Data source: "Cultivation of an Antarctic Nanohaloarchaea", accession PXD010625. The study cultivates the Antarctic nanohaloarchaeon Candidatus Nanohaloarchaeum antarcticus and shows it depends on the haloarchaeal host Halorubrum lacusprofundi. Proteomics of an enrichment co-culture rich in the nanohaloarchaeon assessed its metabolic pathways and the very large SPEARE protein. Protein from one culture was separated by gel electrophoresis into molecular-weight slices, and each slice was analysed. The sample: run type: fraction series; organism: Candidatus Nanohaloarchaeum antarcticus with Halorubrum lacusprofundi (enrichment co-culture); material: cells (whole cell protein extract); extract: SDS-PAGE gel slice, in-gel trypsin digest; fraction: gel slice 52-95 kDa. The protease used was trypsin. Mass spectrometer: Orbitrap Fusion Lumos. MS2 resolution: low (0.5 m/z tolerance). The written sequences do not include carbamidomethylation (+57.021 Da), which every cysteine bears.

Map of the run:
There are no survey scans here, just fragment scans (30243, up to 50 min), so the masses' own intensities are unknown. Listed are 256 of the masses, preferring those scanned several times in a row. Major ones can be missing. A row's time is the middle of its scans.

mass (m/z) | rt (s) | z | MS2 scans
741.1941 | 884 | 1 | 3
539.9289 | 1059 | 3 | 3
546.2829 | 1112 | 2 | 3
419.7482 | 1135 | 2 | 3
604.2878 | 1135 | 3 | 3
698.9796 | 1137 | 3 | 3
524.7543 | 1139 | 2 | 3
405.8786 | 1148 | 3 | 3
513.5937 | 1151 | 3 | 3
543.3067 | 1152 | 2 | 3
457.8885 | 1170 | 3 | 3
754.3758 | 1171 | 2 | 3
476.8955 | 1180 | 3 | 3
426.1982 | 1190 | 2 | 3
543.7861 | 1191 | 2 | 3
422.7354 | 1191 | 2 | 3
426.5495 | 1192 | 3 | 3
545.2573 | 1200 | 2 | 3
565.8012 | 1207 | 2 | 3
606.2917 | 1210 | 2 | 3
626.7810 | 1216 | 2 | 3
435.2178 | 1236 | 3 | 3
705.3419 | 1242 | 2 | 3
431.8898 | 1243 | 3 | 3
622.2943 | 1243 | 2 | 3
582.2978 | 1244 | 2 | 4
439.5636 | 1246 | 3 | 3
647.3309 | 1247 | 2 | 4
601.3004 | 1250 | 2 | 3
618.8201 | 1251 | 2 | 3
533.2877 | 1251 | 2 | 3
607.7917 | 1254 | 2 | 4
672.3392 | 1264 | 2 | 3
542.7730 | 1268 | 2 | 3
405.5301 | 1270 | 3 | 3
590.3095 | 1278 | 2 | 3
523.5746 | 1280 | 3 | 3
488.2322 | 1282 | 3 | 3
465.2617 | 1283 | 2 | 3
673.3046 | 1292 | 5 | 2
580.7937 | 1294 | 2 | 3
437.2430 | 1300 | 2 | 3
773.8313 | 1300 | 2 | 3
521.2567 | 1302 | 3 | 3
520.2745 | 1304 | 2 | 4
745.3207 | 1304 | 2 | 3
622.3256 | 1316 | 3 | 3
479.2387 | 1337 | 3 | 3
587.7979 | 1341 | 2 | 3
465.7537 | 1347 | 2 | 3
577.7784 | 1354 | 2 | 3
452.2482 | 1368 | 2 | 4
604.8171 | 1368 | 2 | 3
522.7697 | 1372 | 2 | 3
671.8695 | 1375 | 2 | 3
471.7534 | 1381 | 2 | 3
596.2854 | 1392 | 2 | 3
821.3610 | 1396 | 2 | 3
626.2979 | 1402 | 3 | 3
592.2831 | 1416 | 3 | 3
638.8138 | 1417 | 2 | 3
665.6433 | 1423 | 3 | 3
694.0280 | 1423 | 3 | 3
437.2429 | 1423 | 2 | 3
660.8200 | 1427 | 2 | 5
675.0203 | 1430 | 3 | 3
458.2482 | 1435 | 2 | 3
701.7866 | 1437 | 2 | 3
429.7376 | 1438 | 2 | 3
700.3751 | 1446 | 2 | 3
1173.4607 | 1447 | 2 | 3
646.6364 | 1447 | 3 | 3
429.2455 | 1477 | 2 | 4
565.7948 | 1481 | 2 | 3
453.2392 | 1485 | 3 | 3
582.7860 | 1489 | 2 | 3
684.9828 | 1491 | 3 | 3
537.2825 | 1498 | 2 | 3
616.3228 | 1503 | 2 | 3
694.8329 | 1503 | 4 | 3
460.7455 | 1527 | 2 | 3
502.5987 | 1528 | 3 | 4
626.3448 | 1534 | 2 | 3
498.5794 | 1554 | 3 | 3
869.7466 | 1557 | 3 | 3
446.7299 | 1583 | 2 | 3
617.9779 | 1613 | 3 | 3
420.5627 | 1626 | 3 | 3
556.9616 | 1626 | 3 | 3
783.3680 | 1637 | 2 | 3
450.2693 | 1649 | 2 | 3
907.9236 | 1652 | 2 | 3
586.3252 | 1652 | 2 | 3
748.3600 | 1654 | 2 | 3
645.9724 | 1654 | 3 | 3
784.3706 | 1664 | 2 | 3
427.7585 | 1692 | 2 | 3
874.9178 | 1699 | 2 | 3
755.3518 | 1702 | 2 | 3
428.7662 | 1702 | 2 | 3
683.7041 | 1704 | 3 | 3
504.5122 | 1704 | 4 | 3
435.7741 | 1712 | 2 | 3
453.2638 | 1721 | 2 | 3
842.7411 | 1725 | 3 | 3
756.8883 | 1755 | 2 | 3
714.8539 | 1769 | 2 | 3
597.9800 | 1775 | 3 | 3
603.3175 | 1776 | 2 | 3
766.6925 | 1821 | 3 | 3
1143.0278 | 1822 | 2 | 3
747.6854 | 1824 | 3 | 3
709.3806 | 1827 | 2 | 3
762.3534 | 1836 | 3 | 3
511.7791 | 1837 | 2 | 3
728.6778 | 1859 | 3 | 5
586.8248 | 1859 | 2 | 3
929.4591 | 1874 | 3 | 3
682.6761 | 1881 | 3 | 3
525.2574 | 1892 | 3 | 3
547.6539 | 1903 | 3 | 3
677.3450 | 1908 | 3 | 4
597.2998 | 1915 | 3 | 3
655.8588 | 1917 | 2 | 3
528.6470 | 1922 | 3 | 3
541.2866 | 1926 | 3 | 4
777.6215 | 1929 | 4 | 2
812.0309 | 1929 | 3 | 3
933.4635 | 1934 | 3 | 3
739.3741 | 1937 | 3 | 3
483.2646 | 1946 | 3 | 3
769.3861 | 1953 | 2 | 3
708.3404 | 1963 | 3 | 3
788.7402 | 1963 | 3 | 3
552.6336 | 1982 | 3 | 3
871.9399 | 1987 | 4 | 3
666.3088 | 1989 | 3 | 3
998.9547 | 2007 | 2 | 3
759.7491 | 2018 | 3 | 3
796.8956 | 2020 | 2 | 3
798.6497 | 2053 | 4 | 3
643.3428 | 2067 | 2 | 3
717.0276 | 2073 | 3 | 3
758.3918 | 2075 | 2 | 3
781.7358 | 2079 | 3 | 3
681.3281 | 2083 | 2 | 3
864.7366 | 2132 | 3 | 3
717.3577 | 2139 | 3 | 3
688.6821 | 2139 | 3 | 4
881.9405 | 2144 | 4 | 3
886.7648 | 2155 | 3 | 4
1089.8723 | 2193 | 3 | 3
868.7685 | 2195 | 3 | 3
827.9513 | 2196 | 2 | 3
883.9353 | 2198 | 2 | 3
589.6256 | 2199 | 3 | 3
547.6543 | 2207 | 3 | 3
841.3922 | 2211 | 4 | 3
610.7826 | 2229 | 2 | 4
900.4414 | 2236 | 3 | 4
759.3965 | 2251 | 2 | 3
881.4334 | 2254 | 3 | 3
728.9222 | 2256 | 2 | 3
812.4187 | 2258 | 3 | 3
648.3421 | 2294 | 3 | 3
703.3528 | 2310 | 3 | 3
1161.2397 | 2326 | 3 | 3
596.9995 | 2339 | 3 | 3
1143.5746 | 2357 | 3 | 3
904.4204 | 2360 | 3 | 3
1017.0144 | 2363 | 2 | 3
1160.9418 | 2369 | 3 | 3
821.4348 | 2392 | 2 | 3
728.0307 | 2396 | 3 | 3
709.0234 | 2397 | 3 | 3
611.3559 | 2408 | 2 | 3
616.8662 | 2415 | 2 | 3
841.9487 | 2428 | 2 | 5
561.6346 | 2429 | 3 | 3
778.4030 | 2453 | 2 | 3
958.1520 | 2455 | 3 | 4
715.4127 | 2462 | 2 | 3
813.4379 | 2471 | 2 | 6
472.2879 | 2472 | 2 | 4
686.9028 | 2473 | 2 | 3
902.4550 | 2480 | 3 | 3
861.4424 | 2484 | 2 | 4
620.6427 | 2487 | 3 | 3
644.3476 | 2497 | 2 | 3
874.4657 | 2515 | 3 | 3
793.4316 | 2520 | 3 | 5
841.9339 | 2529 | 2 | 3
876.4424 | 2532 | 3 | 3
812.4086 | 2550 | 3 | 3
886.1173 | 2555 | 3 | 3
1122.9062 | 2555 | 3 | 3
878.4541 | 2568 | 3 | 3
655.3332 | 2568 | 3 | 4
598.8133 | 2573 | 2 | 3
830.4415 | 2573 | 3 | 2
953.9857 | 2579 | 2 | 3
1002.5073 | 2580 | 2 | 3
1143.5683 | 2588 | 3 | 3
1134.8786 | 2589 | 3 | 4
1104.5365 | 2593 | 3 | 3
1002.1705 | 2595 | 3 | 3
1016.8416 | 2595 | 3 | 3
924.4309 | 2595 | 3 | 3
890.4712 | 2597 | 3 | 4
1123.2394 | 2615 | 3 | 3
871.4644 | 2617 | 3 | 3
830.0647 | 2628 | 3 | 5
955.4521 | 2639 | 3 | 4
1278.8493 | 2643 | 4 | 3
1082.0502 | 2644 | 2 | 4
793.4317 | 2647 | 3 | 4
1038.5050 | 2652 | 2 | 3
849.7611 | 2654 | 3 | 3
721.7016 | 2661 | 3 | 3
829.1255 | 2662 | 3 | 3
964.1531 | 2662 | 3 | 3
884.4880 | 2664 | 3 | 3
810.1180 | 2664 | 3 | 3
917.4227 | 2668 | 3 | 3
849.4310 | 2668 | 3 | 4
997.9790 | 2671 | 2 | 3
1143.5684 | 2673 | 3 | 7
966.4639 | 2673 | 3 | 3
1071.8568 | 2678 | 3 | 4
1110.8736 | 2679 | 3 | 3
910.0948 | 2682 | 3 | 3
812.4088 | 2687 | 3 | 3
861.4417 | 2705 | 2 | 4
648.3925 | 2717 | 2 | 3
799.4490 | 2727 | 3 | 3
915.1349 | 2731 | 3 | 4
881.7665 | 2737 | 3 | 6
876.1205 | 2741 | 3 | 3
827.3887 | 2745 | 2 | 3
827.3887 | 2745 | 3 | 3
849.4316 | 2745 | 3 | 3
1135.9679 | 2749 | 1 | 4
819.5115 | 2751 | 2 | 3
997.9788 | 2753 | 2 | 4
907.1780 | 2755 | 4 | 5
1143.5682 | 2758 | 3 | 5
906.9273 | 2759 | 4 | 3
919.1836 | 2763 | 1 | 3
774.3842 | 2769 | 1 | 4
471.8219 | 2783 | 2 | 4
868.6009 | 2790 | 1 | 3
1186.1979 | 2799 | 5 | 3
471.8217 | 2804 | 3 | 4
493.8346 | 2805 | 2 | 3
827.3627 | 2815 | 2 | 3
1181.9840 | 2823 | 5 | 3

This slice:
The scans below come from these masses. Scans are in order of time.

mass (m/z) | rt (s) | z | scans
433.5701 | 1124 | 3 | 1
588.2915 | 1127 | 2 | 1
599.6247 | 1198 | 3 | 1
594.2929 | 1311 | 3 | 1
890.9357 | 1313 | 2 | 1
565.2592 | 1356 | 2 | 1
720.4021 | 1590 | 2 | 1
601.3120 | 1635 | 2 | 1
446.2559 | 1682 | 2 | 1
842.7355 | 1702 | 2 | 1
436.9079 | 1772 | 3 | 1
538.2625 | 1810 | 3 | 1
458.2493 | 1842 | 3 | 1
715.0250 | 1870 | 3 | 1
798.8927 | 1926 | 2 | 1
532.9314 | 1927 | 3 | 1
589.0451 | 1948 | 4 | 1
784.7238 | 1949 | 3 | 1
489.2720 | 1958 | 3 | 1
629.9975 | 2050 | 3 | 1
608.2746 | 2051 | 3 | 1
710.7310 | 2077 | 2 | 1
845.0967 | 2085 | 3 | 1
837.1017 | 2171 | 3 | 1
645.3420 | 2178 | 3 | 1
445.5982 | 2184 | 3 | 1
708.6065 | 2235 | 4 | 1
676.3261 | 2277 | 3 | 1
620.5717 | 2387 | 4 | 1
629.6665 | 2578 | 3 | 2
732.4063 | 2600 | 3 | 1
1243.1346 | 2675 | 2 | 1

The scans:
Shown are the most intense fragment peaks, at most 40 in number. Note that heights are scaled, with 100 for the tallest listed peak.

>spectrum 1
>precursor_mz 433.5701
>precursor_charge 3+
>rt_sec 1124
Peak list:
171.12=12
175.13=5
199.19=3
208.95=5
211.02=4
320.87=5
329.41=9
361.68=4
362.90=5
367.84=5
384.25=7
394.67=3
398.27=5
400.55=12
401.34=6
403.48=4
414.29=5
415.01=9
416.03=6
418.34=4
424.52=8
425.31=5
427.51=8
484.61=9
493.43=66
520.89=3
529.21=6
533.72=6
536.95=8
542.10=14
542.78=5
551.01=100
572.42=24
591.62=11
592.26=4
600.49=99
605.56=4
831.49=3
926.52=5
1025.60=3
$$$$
Ion assignments: 171.12 is a2; 175.13 is y1; 199.19 is b2; 329.41 is y7^3+; 384.25 is y3-NH3; 400.55 is y9^3+; 424.52 is y6^2+; 484.61 is y7-H2O^2+ or y7-NH3^2+; 493.43 is y7^2+; 529.21 is y4; 542.10 is y8-H2O^2+ or y8-NH3^2+; 551.01 is y8^2+; 591.62 is y9-H2O^2+ or y9-NH3^2+; 600.49 is y9^2+; 831.49 is y6-NH3
Plausible peptides:
* VVDHYRKPER - very high

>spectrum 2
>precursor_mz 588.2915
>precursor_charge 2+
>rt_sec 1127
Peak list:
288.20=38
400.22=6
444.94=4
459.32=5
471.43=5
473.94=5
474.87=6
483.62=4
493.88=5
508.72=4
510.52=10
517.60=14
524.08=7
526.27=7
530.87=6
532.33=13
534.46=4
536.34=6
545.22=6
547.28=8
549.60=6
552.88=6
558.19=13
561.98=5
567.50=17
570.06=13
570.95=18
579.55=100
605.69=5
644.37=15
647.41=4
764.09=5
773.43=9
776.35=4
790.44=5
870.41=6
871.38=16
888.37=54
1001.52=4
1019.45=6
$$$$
Ion assignments: 288.20 is y2; 400.22 is b3; 532.33 is y4; 579.55 is precursor-H2O^2+; 644.37 is b5; 647.41 is y5; 773.43 is b6; 776.35 is y6; 870.41 is b7-H2O; 871.38 is b7-NH3; 888.37 is b7; 1001.52 is b8
Plausible peptides:
* SRREDEDLR - very high

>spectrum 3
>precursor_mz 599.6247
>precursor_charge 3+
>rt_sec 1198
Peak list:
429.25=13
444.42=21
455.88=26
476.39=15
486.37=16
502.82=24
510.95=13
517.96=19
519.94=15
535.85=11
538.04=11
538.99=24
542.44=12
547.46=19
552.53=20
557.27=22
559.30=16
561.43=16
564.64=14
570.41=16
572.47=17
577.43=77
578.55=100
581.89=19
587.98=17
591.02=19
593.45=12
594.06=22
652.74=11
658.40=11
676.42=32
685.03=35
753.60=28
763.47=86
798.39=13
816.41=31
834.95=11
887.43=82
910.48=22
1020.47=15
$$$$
Ion assignments: 429.25 is b4; 444.42 is b10^2+; 455.88 is y8^2+; 476.39 is y4; 486.37 is b5; 517.96 is b11^2+; 519.94 is y10^2+; 557.27 is b6; 559.30 is y5-H2O; 561.43 is b12^2+ or y11-H2O^2+; 570.41 is y11^2+; 577.43 is y5; 658.40 is b7 or y6-H2O; 676.42 is y6; 685.03 is y14^2+; 753.60 is y15^2+; 763.47 is y7; 798.39 is b9-H2O; 816.41 is b9; 834.95 is y16^2+; 887.43 is b10; 910.48 is y8
Plausible peptides:
* GAYHGATTGAM(+15.99)SVTSNKK - very high

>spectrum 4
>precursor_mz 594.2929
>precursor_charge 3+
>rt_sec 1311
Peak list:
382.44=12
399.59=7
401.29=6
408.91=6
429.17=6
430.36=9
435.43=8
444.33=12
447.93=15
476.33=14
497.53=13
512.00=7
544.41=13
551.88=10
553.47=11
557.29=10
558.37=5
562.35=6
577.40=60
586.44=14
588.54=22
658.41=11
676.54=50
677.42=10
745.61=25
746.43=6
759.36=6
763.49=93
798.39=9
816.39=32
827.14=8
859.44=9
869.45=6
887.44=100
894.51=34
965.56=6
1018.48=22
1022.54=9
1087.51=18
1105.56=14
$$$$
Against scan 3, this peptide measures about 16.00 Da lighter. The peaks in common include scan 3's b6, b9, b10, b10^2+, y4, y5, y6 and y7. Shifted by that mass, divided by the ion's charge: scan 3's y8 to 894.51, y8^2+ to 447.93, y10^2+ to 512.00, y11^2+ to 562.35, y15^2+ to 745.61.
Ion assignments: 382.44 is y7^2+; 401.29 is a4; 429.17 is b4; 435.43 is b10-H2O^2+; 444.33 is b10^2+; 447.93 is y8^2+; 476.33 is y4; 497.53 is y15^3+; 512.00 is y10^2+; 544.41 is b12-H2O^2+; 551.88 is y16^3+; 553.47 is b12^2+ or y11-H2O^2+; 557.29 is b6; 562.35 is y11^2+; 577.40 is y5; 588.54 is precursor-H2O^3+; 658.41 is b7 or y6-H2O; 676.54 is y6; 677.42 is y6 M+1; 745.61 is y15^2+; 759.36 is b8; 763.49 is y7; 798.39 is b9-H2O; 816.39 is b9; 827.14 is y16^2+; 869.45 is b10-H2O; 887.44 is b10; 894.51 is y8; 965.56 is y9; 1018.48 is b11; 1022.54 is y10; 1087.51 is b12-H2O; 1105.56 is b12
Plausible peptides:
* GAYHGATTGAMSVTSNKK - very high

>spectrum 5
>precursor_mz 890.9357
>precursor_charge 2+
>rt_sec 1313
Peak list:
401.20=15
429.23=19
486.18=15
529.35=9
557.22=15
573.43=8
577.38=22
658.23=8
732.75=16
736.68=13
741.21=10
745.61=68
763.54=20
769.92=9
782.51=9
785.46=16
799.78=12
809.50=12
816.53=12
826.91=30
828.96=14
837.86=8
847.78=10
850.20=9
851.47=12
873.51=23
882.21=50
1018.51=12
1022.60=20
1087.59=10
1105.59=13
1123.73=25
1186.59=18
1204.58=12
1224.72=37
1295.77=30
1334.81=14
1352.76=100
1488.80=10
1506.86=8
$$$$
Same neutral mass as scan 4, at another charge and at about the same time. Recurring here: that scan's b9, b11, b12, y5, y7, y10, y15^2+ and y16^2+.
Ion assignments: 401.20 is a4; 429.23 is b4; 486.18 is b5; 529.35 is a6; 557.22 is b6; 577.38 is y5; 658.23 is b7; 745.61 is y15^2+; 763.54 is y7; 816.53 is b9; 826.91 is y16^2+; 882.21 is precursor-H2O^2+; 1018.51 is b11; 1022.60 is y10; 1087.59 is b12-H2O; 1105.59 is b12; 1123.73 is y11; 1186.59 is b13-H2O; 1204.58 is b13; 1224.72 is y12; 1295.77 is y13; 1334.81 is y14-H2O; 1352.76 is y14; 1488.80 is b16-H2O; 1506.86 is b16
Plausible peptides:
* GAYHGATTGAMSVTSNKK - very high

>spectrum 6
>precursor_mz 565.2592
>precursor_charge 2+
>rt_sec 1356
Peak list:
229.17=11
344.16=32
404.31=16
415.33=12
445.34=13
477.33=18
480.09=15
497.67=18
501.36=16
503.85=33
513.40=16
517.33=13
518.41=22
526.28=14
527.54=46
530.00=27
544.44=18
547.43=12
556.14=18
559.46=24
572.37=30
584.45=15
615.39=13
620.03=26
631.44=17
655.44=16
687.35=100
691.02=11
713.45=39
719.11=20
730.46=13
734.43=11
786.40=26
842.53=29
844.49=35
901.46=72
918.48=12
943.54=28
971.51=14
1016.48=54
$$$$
Ion assignments: 229.17 is b2; 344.16 is b3; 415.33 is a4; 501.36 is y4; 572.37 is y5; 687.35 is y6; 786.40 is y7; 901.46 is y8; 1016.48 is y9
Plausible peptides:
* LDDVDADNPR - very high

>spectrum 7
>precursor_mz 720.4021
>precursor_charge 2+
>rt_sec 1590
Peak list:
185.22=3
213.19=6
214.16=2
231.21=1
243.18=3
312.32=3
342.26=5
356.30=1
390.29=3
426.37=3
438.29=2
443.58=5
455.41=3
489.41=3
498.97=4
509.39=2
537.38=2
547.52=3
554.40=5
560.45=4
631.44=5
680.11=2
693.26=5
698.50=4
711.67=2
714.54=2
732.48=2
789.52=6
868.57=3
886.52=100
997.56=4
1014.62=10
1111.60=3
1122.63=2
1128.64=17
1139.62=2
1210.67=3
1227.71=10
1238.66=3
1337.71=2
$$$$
Ion assignments: 185.22 is a2; 213.19 is b2; 312.32 is b3; 390.29 is y4; 426.37 is b4; 489.41 is y5; 498.97 is y11-H2O^2+; 537.38 is b5-NH3; 554.40 is b5; 560.45 is y6; 631.44 is y7; 711.67 is precursor-H2O^2+; 714.54 is y8-H2O; 732.48 is y8; 789.52 is y9; 868.57 is y10-H2O; 886.52 is y10; 997.56 is y11-NH3; 1014.62 is y11; 1111.60 is y12-NH3; 1128.64 is y12; 1210.67 is y13-NH3; 1227.71 is y13
Plausible peptides:
* LVVNQPGTAAVGSAR - very high

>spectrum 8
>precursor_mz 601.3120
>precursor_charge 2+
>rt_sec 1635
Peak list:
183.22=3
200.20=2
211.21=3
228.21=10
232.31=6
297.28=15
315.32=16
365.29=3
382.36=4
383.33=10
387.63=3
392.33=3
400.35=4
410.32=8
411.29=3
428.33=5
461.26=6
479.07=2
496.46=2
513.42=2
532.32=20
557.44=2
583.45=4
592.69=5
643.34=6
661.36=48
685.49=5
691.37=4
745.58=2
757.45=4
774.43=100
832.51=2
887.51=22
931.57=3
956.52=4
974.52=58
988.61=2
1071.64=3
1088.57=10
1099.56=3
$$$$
Ion assignments: 200.20 is a2; 211.21 is b2-NH3; 228.21 is b2; 232.31 is y2; 297.28 is b3-H2O; 315.32 is b3; 400.35 is a4; 410.32 is b4-H2O; 428.33 is b4; 461.26 is y4; 513.42 is a5; 532.32 is y5; 643.34 is y6-H2O; 661.36 is y6; 757.45 is y7-NH3; 774.43 is y7; 887.51 is y8; 956.52 is y9-H2O; 974.52 is y9; 1071.64 is y10-NH3; 1088.57 is y10
Plausible peptides:
* LNSILEANDGR - very high

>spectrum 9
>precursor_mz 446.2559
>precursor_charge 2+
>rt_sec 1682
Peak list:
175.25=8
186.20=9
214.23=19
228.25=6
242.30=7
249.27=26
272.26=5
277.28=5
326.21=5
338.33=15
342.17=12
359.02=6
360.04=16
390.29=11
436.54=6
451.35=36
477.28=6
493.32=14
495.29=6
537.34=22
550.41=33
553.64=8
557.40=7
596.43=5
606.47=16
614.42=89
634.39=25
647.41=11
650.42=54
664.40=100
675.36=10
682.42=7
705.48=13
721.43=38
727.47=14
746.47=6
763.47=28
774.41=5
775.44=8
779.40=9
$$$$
Ion assignments: 175.25 is y1; 228.25 is b3; 338.33 is y2; 342.17 is b4; 451.35 is y3; 537.34 is b6-NH3; 550.41 is y4; 647.41 is y5-NH3; 664.40 is y5; 746.47 is y6-NH3; 763.47 is y6
Plausible peptides:
* GAVNVLYR - very high

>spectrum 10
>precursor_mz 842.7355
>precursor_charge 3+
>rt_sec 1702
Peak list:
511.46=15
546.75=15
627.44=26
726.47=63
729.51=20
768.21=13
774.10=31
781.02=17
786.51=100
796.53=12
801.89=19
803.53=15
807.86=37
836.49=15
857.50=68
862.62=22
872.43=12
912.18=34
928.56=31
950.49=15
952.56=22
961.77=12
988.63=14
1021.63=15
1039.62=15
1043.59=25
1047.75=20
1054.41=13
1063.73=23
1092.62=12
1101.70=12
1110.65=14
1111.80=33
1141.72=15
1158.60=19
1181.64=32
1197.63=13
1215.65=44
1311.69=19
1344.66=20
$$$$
Ion assignments: 627.44 is b5; 726.47 is b6; 729.51 is y7; 786.51 is y8; 836.49 is precursor-H2O^3+; 857.50 is y9; 928.56 is y10; 952.56 is b8; 1021.63 is b9-H2O; 1039.62 is b9; 1043.59 is y11; 1092.62 is b10-H2O; 1110.65 is b10; 1158.60 is y12; 1181.64 is b11; 1197.63 is y13-H2O; 1215.65 is y13; 1344.66 is y14
Plausible peptides:
* VQVHYVPESAAEGDDAAGGTELGPR at M+1 - very high

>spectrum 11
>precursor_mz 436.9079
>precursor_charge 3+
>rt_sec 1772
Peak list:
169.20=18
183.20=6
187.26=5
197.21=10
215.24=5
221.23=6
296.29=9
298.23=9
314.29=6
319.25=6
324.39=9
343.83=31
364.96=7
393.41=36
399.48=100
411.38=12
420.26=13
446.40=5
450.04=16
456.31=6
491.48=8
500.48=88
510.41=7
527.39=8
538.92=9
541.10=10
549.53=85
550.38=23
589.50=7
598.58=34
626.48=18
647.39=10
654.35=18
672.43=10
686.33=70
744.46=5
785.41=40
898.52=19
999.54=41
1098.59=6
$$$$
Ion assignments: 183.20 is a2; 343.83 is y5^2+; 393.41 is y6^2+; 399.48 is y10^3+; 411.38 is b4; 420.26 is y3; 450.04 is y7^2+; 491.48 is y8-H2O^2+; 500.48 is y8^2+; 549.53 is y9^2+ or y4; 589.50 is y10-H2O^2+; 598.58 is y10^2+; 686.33 is y5; 785.41 is y6; 898.52 is y7; 999.54 is y8; 1098.59 is y9
Plausible peptides:
* LPVTLVHEMNR - very high

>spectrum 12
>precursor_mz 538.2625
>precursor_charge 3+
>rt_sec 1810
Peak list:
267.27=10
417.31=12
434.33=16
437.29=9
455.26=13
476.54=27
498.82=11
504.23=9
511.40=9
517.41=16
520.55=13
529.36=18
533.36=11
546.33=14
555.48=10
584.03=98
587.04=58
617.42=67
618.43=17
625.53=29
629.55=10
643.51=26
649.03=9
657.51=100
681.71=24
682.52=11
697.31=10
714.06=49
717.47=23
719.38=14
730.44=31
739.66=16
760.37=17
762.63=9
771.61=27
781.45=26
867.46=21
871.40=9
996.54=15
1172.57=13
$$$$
Ion assignments: 417.31 is y3; 434.33 is y7^2+; 476.54 is y12^3+; 498.82 is y8^2+ or b9^2+; 504.23 is b5; 529.36 is y4-NH3; 546.33 is y4; 555.48 is y9^2+; 584.03 is y10^2+; 617.42 is y5 or b6; 657.51 is y11^2+; 714.06 is y12^2+; 730.44 is y6; 762.63 is y13-H2O^2+; 771.61 is y13^2+; 867.46 is y7; 996.54 is y8 or b9
Plausible peptides:
* ADLM(+15.99)GLEHIAENQR - very high

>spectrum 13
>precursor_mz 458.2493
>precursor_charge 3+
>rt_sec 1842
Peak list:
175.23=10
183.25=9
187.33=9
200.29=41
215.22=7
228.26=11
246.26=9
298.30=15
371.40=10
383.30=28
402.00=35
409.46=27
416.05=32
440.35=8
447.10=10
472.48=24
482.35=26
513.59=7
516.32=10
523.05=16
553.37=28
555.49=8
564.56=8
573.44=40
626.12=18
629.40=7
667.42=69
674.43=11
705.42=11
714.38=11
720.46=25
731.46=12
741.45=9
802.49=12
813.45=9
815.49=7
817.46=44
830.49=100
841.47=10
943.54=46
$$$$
Ion assignments: 175.23 is y1; 200.29 is a2; 228.26 is b2; 246.26 is y2; 383.30 is y3; 402.00 is b7-H2O^2+; 416.05 is y7^2+; 472.48 is y8^2+; 482.35 is y4; 523.05 is y9^2+; 553.37 is y5; 555.49 is b10-H2O^2+; 573.44 is y10^2+; 667.42 is y6; 802.49 is b7-H2O; 813.45 is y7-NH3; 830.49 is y7; 943.54 is y8
Plausible peptides:
* NLTTLYNAVHAR - very high

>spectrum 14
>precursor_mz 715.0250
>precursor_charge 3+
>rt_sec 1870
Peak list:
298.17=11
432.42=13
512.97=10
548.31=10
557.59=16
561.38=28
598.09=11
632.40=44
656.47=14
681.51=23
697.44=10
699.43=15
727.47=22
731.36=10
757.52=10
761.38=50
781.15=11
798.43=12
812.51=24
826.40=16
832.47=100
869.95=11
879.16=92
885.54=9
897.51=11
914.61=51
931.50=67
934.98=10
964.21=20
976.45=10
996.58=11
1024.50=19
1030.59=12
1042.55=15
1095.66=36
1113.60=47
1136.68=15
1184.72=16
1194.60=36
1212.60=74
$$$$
Ion assignments: 298.17 is b3-H2O; 432.42 is y4; 512.97 is b10-H2O^2+; 548.31 is b11-H2O^2+ or y16-H2O^3+; 557.59 is b11^2+; 561.38 is y5; 598.09 is b12-H2O^2+; 632.40 is y6; 656.47 is b13^2+; 761.38 is y7; 812.51 is b8; 832.47 is y8; 869.95 is y17-H2O^2+; 879.16 is y17^2+; 914.61 is y18^2+; 931.50 is y9; 964.21 is y19^2+; 1024.50 is b10-H2O; 1030.59 is y10; 1042.55 is b10; 1113.60 is b11; 1194.60 is b12-H2O; 1212.60 is b12
Plausible peptides:
* ESVAPARTDDAVVAEAESVAR - very high

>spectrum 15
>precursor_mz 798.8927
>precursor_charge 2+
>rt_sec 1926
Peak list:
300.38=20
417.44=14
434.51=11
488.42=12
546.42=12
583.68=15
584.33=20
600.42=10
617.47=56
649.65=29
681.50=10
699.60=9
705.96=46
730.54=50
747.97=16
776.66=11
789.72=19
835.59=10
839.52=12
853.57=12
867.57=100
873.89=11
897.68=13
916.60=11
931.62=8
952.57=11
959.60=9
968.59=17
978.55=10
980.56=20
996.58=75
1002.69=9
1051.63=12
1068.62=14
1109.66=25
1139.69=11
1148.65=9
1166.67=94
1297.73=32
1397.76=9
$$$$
Relative to scan 12, this peptide measures about 15.99 Da lighter. The peaks in common include that scan's y3, y4 and y7. Shifted by that mass, divided by the ion's charge: that scan's b5 to 488.42, y11^2+ to 649.65, y12^2+ to 705.96.
Ion assignments: 300.38 is b3; 417.44 is y3; 434.51 is y7^2+ or b8^2+; 488.42 is b5; 546.42 is y4; 600.42 is y5-NH3; 617.47 is y5; 649.65 is y11^2+; 705.96 is y12^2+; 730.54 is y6 or b7; 839.52 is a8; 867.57 is y7; 978.55 is y8-H2O; 980.56 is b9; 996.58 is y8; 1051.63 is b10; 1109.66 is y9; 1148.65 is y10-H2O; 1166.67 is y10; 1297.73 is y11
Plausible peptides:
* ADLMGLEHIAENQR - very high

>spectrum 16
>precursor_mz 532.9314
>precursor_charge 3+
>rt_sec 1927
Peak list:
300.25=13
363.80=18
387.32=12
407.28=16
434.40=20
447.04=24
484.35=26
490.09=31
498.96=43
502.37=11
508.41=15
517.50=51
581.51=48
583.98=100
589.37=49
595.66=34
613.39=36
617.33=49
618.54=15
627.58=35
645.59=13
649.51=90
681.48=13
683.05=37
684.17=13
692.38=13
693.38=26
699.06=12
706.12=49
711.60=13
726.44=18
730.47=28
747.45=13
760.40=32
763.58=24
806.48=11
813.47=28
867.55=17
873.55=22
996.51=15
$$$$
Same neutral mass as scan 15, in a different charge state and at about the same time. The peaks in common include that scan's b3, y5, y8, y11^2+ and y12^2+.
Ion assignments: 300.25 is b3; 434.40 is y7^2+ or b8^2+; 498.96 is y8^2+; 517.50 is b10-H2O^2+; 583.98 is y10^2+; 617.33 is y5; 649.51 is y11^2+; 706.12 is y12^2+; 730.47 is y6 or b7; 763.58 is y13^2+; 867.55 is y7 or b8; 996.51 is y8
Plausible peptides:
* ADLMGLEHIAENQR - very high

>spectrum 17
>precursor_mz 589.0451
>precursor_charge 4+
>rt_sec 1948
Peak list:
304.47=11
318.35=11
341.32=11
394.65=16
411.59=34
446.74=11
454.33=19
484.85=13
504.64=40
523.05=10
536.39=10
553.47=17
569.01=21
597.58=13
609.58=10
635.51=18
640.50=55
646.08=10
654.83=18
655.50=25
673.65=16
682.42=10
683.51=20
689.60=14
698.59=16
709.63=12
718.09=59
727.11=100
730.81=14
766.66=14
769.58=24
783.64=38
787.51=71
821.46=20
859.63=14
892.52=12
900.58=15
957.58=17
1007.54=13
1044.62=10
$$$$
Ion assignments: 318.35 is b5^2+; 341.32 is y3; 411.59 is b7^2+; 446.74 is b8^2+; 454.33 is y4; 504.64 is b9^2+; 523.05 is y10^2+ or b15^3+; 536.39 is b4; 553.47 is y5; 569.01 is b10^2+; 597.58 is b11^2+; 635.51 is b5; 640.50 is y6; 646.08 is b12-H2O^2+; 654.83 is b12^2+; 673.65 is y13^2+; 698.59 is b13^2+; 718.09 is b14-H2O^2+; 727.11 is b14^2+; 730.81 is y14^2+; 766.66 is y15^2+; 783.64 is b15^2+; 787.51 is y7; 821.46 is b7; 859.63 is y17^2+; 892.52 is b8; 900.58 is y8; 957.58 is y9; 1007.54 is b9; 1044.62 is y10
Plausible peptides:
* HRELVADADEGDSGLFSVLGHK at M+1 - very high

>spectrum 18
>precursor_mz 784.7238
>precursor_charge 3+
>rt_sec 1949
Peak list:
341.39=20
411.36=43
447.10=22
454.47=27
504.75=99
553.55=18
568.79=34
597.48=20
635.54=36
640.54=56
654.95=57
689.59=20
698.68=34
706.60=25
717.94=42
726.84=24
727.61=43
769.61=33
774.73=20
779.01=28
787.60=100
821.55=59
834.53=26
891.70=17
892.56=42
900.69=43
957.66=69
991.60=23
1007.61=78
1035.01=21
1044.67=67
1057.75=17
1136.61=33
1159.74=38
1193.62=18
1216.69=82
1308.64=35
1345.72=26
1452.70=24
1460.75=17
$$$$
Ion assignments: 341.39 is y3; 411.36 is b7^2+; 447.10 is b8^2+; 454.47 is y4; 553.55 is y5; 568.79 is b10^2+; 597.48 is b11^2+; 635.54 is b5; 640.54 is y6; 654.95 is b12^2+; 689.59 is b13-H2O^2+ or b6-NH3; 698.68 is b13^2+; 706.60 is b6; 717.94 is b14-H2O^2+; 726.84 is b14^2+; 774.73 is b15-H2O^2+; 779.01 is precursor-H2O^3+; 787.60 is y7; 821.55 is b7; 891.70 is b17-H2O^2+; 892.56 is b8; 900.69 is y8; 957.66 is y9; 1007.61 is b9; 1035.01 is b20^2+; 1044.67 is y10; 1136.61 is b10; 1159.74 is y11; 1193.62 is b11; 1216.69 is y12; 1308.64 is b12; 1345.72 is y13; 1452.70 is b14; 1460.75 is y14
Plausible peptides:
* HRELVADADEGDSGLFSVLGHK - very high

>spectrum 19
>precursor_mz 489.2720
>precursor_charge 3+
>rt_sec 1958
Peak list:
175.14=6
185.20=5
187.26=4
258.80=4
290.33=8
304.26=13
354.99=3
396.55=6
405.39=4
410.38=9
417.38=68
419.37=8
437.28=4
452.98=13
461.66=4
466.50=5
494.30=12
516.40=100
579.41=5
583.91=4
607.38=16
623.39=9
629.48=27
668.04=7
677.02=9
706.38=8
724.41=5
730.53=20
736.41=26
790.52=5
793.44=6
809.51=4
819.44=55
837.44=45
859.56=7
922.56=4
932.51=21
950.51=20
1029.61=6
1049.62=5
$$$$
Ion assignments: no ion series assigned
Plausible peptides: not identified

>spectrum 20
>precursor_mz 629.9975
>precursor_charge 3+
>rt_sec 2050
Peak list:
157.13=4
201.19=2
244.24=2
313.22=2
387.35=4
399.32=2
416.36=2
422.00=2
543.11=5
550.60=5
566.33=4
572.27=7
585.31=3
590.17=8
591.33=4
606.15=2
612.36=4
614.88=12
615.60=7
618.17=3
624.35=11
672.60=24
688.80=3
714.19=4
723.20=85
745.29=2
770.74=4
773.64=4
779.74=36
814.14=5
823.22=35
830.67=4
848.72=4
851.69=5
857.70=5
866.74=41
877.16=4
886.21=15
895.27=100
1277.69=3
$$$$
Ion assignments: 244.24 is b3; 313.22 is b4-H2O; 387.35 is y3; 422.00 is y7^2+; 614.88 is y10^2+; 624.35 is precursor-H2O^3+; 672.60 is y11^2+; 723.20 is y12^2+; 779.74 is y13^2+; 823.22 is y14^2+; 866.74 is y15^2+; 886.21 is y16-H2O^2+; 895.27 is y16^2+
Plausible peptides:
* VGSSLTDEQEAIRDLVR - very high

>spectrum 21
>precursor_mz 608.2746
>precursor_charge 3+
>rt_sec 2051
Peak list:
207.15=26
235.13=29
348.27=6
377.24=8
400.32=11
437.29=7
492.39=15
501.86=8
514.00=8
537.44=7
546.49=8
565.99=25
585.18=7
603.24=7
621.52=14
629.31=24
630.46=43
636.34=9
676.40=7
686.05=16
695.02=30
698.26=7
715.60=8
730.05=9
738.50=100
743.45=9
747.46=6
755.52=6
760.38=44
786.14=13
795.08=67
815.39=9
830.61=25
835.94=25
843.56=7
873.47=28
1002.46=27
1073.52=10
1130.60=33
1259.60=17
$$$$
Ion assignments: 207.15 is a2; 235.13 is b2; 348.27 is b3; 377.24 is y3; 437.29 is y7^2+; 492.39 is y4; 501.86 is y8^2+; 537.44 is y9^2+; 565.99 is y10^2+; 621.52 is y11-H2O^2+; 629.31 is y5; 630.46 is y11^2+; 686.05 is y12-H2O^2+; 695.02 is y12^2+; 738.50 is y13^2+; 760.38 is y6; 786.14 is y14-H2O^2+; 795.08 is y14^2+; 830.61 is y15^2+; 873.47 is y7; 1002.46 is y8; 1073.52 is y9; 1130.60 is y10; 1259.60 is y11
Plausible peptides:
* YALSEEGAEIMHDAMR - very high

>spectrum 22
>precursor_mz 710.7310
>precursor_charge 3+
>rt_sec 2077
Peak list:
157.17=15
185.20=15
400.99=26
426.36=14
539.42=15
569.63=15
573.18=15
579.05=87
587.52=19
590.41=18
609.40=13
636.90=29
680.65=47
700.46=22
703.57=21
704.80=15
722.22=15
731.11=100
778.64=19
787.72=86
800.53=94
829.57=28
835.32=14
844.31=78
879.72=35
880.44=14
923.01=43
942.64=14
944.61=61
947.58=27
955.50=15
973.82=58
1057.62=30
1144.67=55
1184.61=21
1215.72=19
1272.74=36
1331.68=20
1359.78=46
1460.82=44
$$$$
Ion assignments: 157.17 is a2; 185.20 is b2; 426.36 is b5-H2O; 539.42 is b6-H2O; 573.18 is y10^2+; 587.52 is y5; 636.90 is y12^2+; 680.65 is y13^2+; 700.46 is y6; 731.11 is y14^2+; 778.64 is y15-H2O^2+; 787.72 is y15^2+; 829.57 is y7; 844.31 is y16^2+; 879.72 is y17^2+; 923.01 is y18^2+; 944.61 is y8; 973.82 is y19^2+; 1057.62 is y9; 1144.67 is y10; 1215.72 is y11; 1272.74 is y12; 1359.78 is y13; 1460.82 is y14
Plausible peptides:
* ALTSALLTSGASIDEINAVRK - very high

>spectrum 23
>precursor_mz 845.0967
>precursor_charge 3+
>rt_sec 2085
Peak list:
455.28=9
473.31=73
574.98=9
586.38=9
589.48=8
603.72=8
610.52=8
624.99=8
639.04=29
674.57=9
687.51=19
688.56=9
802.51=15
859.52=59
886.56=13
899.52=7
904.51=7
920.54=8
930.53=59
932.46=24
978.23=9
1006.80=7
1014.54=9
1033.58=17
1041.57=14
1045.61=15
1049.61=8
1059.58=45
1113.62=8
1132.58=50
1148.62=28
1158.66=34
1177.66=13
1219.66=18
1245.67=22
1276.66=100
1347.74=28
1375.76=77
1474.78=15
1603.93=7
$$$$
Ion assignments: 455.28 is y5-H2O; 473.31 is y5; 574.98 is b10^2+; 586.38 is y6; 610.52 is b11^2+; 639.04 is b12^2+; 687.51 is y7; 802.51 is y8; 859.52 is y9; 920.54 is b8; 930.53 is y10; 1033.58 is b9; 1041.57 is y11-H2O; 1059.58 is y11; 1148.62 is b10; 1158.66 is y12 or b23^2+; 1219.66 is b11; 1276.66 is b12; 1375.76 is b13; 1474.78 is b14; 1603.93 is b15
Plausible peptides:
* VYDTGRDLLDAGVVEAGDTLPGTAK - very high

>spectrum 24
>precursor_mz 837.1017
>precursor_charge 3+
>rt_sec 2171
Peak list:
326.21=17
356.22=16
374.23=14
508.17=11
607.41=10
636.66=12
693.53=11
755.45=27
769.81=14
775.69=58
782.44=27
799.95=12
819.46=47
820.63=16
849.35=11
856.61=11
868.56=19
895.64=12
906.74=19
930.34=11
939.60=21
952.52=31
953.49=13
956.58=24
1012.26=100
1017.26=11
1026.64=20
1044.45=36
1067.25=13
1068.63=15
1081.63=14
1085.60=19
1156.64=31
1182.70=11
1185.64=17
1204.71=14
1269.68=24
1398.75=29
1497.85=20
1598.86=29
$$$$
Ion assignments: 356.22 is b4-H2O; 374.23 is b4; 799.95 is y14^2+; 819.46 is y7; 820.63 is y7 M+1; 849.35 is y15^2+; 939.60 is y8-NH3; 956.58 is y8; 1012.26 is y18^2+; 1068.63 is y19^2+; 1085.60 is y9; 1156.64 is y10; 1204.71 is y22^2+; 1269.68 is y11; 1398.75 is y12; 1497.85 is y13; 1598.86 is y14
Plausible peptides:
* TGQSIPIDVTVELAEHPNIQGYK - very high

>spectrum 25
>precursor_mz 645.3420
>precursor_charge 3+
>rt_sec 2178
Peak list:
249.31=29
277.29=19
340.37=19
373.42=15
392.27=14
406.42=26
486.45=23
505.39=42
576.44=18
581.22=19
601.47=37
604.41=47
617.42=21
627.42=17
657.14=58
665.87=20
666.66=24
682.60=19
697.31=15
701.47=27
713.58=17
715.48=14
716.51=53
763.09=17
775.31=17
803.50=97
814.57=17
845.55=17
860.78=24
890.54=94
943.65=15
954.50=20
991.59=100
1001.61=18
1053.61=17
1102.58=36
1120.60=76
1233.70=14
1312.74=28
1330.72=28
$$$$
Ion assignments: 249.31 is a2; 277.29 is b2; 373.42 is y3; 406.42 is b3; 486.45 is y4; 505.39 is b4; 576.44 is a5; 601.47 is y5; 604.41 is b5; 617.42 is y11^2+; 657.14 is y12-H2O^2+; 665.87 is y12^2+; 701.47 is b6; 715.48 is y13^2+; 716.51 is y6; 803.50 is y7; 814.57 is b7; 890.54 is y8; 943.65 is b8; 991.59 is y9; 1120.60 is y10; 1233.70 is y11; 1312.74 is y12-H2O; 1330.72 is y12
Plausible peptides:
* LYEVVPIETSSDDLVVR - very high

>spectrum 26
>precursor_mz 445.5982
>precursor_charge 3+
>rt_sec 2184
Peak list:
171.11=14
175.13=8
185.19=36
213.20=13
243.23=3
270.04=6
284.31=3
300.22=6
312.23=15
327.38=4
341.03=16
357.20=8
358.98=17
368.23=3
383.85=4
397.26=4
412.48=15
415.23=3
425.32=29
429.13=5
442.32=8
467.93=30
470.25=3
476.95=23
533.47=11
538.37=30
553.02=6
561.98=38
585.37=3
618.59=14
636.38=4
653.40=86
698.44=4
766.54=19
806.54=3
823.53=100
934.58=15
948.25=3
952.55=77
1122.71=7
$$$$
Ion assignments: 175.13 is y1; 185.19 is a2; 213.20 is b2; 312.23 is y2; 327.38 is y5^2+; 383.85 is y6^2+; 412.48 is y7^2+; 425.32 is y3; 467.93 is y8-H2O^2+; 476.95 is y8^2+; 533.47 is y9^2+; 538.37 is y4; 553.02 is y10-H2O^2+; 561.98 is y10^2+; 618.59 is y11^2+; 636.38 is y5-NH3; 653.40 is y5; 766.54 is y6; 806.54 is y7-NH3; 823.53 is y7; 934.58 is y8-H2O; 952.55 is y8; 1122.71 is y10
Plausible peptides:
* VLGLEGIDILHR - very high

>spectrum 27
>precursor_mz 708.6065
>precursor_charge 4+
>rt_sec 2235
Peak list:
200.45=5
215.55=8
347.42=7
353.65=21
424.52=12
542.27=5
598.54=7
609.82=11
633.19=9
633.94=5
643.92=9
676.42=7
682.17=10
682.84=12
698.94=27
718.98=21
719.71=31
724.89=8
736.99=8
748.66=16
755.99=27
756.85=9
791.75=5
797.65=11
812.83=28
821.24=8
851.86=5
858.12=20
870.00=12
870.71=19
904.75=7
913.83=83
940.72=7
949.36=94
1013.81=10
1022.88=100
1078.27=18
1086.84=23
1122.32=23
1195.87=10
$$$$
Ion assignments: 424.52 is b4-H2O; 542.27 is y14^3+; 598.54 is y10^2+; 633.19 is y17^3+; 682.17 is y18^3+ or y6; 718.98 is b13^2+; 724.89 is y19^3+; 748.66 is y20^3+; 755.99 is y13^2+; 797.65 is y21^3+; 812.83 is y14^2+; 821.24 is y22^3+; 904.75 is y16-H2O^2+; 913.83 is y16^2+; 949.36 is y17^2+; 1013.81 is y18-H2O^2+; 1022.88 is y18^2+; 1086.84 is y19^2+; 1122.32 is y20^2+; 1195.87 is y10 or y21^2+
Plausible peptides:
* ELQAFAQFASDLDAETRKQLEHGAR - very high

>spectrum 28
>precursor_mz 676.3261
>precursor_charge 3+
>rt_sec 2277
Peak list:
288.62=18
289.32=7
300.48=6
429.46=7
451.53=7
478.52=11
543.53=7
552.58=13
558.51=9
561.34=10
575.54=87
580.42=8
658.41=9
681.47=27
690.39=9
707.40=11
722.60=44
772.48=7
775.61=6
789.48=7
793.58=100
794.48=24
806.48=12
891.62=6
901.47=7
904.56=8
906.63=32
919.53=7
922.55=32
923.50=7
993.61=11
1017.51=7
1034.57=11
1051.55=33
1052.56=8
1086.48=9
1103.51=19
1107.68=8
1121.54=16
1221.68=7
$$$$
Ion assignments: 288.62 is y5^2+; 478.52 is y4; 552.58 is b10-H2O^2+; 558.51 is y5-NH3; 561.34 is b5-H2O or b10^2+; 575.54 is y5; 690.39 is b6-NH3; 707.40 is b6; 722.60 is y6; 789.48 is b7-NH3; 793.58 is y7; 794.48 is y7 M+1; 806.48 is b7; 906.63 is y8; 993.61 is y9; 1017.51 is b9-NH3; 1034.57 is b9; 1103.51 is b10-H2O; 1107.68 is y10; 1121.54 is b10; 1221.68 is y11
Plausible peptides:
* SDFDNQVNNSLAFPGVFR - very high

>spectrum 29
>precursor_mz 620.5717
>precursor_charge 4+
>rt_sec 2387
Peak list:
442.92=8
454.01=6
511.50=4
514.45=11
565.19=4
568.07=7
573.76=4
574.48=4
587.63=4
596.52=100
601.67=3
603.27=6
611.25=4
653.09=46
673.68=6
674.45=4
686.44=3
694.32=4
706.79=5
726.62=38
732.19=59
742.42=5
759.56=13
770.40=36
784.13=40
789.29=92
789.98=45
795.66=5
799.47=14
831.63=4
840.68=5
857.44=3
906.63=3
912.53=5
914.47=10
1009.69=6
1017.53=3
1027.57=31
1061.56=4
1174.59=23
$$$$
Ion assignments: 454.01 is y7^2+; 511.50 is y8^2+; 514.45 is b9^2+; 568.07 is y9^2+; 596.52 is y10^2+; 603.27 is y5-H2O; 653.09 is y11^2+; 726.62 is y12^2+; 732.19 is y18^3+; 770.40 is y19^3+; 784.13 is y13^2+; 789.29 is y20^3+; 799.47 is b7; 840.68 is y14^2+; 906.63 is y7; 912.53 is b8; 1027.57 is b9; 1174.59 is b10
Plausible peptides:
* LGDLRDELDFLGLDREAFVER at M+1 - very high

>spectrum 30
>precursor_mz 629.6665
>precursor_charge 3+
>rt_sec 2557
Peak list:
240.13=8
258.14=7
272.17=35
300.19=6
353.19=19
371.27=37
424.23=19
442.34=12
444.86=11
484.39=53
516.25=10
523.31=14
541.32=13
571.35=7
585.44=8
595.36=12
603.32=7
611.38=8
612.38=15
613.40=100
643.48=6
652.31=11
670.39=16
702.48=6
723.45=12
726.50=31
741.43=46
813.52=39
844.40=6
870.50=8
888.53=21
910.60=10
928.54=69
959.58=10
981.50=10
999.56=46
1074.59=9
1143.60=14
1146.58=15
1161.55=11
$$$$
Ion assignments: 240.13 is b2-H2O; 258.14 is b2; 272.17 is y2; 353.19 is b3-H2O or y3-H2O; 371.27 is y3 or b3; 424.23 is b4-H2O; 442.34 is b4; 444.86 is b8^2+; 484.39 is y4; 523.31 is b5-H2O; 541.32 is b5; 595.36 is y5-H2O; 613.40 is y5; 652.31 is b6-H2O; 670.39 is b6; 702.48 is b13^2+; 723.45 is y13^2+ or b7-H2O; 726.50 is y6; 741.43 is b7; 813.52 is y7; 870.50 is b8-H2O or y16-H2O^2+; 888.53 is b8; 928.54 is y8; 959.58 is b9; 999.56 is y9; 1074.59 is b10; 1143.60 is b11-H2O; 1146.58 is y10; 1161.55 is b11
Plausible peptides:
* EQLAVEAFADSLELVPR - very high

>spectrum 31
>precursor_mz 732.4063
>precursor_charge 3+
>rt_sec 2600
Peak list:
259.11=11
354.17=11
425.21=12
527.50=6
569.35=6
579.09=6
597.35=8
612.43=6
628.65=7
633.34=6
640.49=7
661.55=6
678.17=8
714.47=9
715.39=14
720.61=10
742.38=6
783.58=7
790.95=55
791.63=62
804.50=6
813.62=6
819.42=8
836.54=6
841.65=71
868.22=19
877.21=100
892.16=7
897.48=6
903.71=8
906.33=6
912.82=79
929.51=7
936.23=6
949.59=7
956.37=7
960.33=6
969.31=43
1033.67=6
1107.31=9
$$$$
Ion assignments: 259.11 is b2; 354.17 is b3-H2O; 425.21 is b4-H2O; 527.50 is b10^2+; 597.35 is b6-H2O; 628.65 is y11^2+; 678.17 is y12^2+; 742.38 is y13^2+; 790.95 is y14^2+; 841.65 is y15^2+; 877.21 is y16^2+; 903.71 is y17-H2O^2+; 912.82 is y17^2+; 969.31 is y18^2+; 1033.67 is y19^2+
Plausible peptides:
* EELAATPEVIGEAVQTILRR - high

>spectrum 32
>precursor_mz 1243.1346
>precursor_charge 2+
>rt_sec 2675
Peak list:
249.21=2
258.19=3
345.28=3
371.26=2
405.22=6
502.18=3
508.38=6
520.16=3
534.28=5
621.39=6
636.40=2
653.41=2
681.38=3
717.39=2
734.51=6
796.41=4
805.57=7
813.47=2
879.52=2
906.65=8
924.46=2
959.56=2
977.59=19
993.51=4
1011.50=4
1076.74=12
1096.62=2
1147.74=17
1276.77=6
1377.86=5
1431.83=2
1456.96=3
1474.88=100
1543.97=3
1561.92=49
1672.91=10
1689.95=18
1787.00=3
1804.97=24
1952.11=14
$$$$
Ion assignments: 249.21 is a2; 345.28 is y3; 405.22 is b3; 508.38 is y4; 534.28 is b4; 621.39 is y5; 653.41 is a5; 681.38 is b5; 717.39 is y6-NH3; 734.51 is y6; 796.41 is b6; 805.57 is y7; 906.65 is y8; 924.46 is b7; 959.56 is y9-H2O; 977.59 is y9; 993.51 is b8-H2O; 1011.50 is b8; 1076.74 is y10; 1147.74 is y11; 1276.77 is y12; 1377.86 is y13; 1456.96 is y14-H2O; 1474.88 is y14; 1543.97 is y15-H2O; 1561.92 is y15; 1672.91 is y16-NH3; 1689.95 is y16; 1787.00 is y17-H2O; 1804.97 is y17; 1952.11 is y18
Plausible peptides:
* YLQEFDQSPTEAVATALLYGIR - very high

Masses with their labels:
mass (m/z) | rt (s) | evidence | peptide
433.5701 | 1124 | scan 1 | VVDHYRKPER
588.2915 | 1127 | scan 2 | SRREDEDLR
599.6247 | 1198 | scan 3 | GAYHGATTGAM(+15.99)SVTSNKK
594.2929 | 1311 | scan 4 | GAYHGATTGAMSVTSNKK
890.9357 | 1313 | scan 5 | GAYHGATTGAMSVTSNKK
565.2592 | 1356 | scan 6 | LDDVDADNPR
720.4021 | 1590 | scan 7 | LVVNQPGTAAVGSAR
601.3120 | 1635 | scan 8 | LNSILEANDGR
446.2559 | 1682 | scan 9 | GAVNVLYR
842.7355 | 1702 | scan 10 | VQVHYVPESAAEGDDAAGGTELGPR at M+1
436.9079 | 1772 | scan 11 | LPVTLVHEMNR
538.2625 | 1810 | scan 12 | ADLM(+15.99)GLEHIAENQR
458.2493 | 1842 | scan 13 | NLTTLYNAVHAR
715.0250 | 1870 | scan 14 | ESVAPARTDDAVVAEAESVAR
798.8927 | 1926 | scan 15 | ADLMGLEHIAENQR
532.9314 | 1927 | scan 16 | ADLMGLEHIAENQR
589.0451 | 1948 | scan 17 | HRELVADADEGDSGLFSVLGHK at M+1
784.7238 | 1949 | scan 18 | HRELVADADEGDSGLFSVLGHK
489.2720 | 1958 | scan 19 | unknown
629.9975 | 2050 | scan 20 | VGSSLTDEQEAIRDLVR
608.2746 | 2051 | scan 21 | YALSEEGAEIMHDAMR
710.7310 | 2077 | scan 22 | ALTSALLTSGASIDEINAVRK
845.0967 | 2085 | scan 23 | VYDTGRDLLDAGVVEAGDTLPGTAK
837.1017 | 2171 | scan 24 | TGQSIPIDVTVELAEHPNIQGYK
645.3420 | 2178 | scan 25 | LYEVVPIETSSDDLVVR
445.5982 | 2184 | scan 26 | VLGLEGIDILHR
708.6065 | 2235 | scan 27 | ELQAFAQFASDLDAETRKQLEHGAR
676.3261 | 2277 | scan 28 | SDFDNQVNNSLAFPGVFR
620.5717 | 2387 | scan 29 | LGDLRDELDFLGLDREAFVER at M+1
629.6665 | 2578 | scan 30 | EQLAVEAFADSLELVPR
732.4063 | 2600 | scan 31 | EELAATPEVIGEAVQTILRR
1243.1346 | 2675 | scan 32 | YLQEFDQSPTEAVATALLYGIR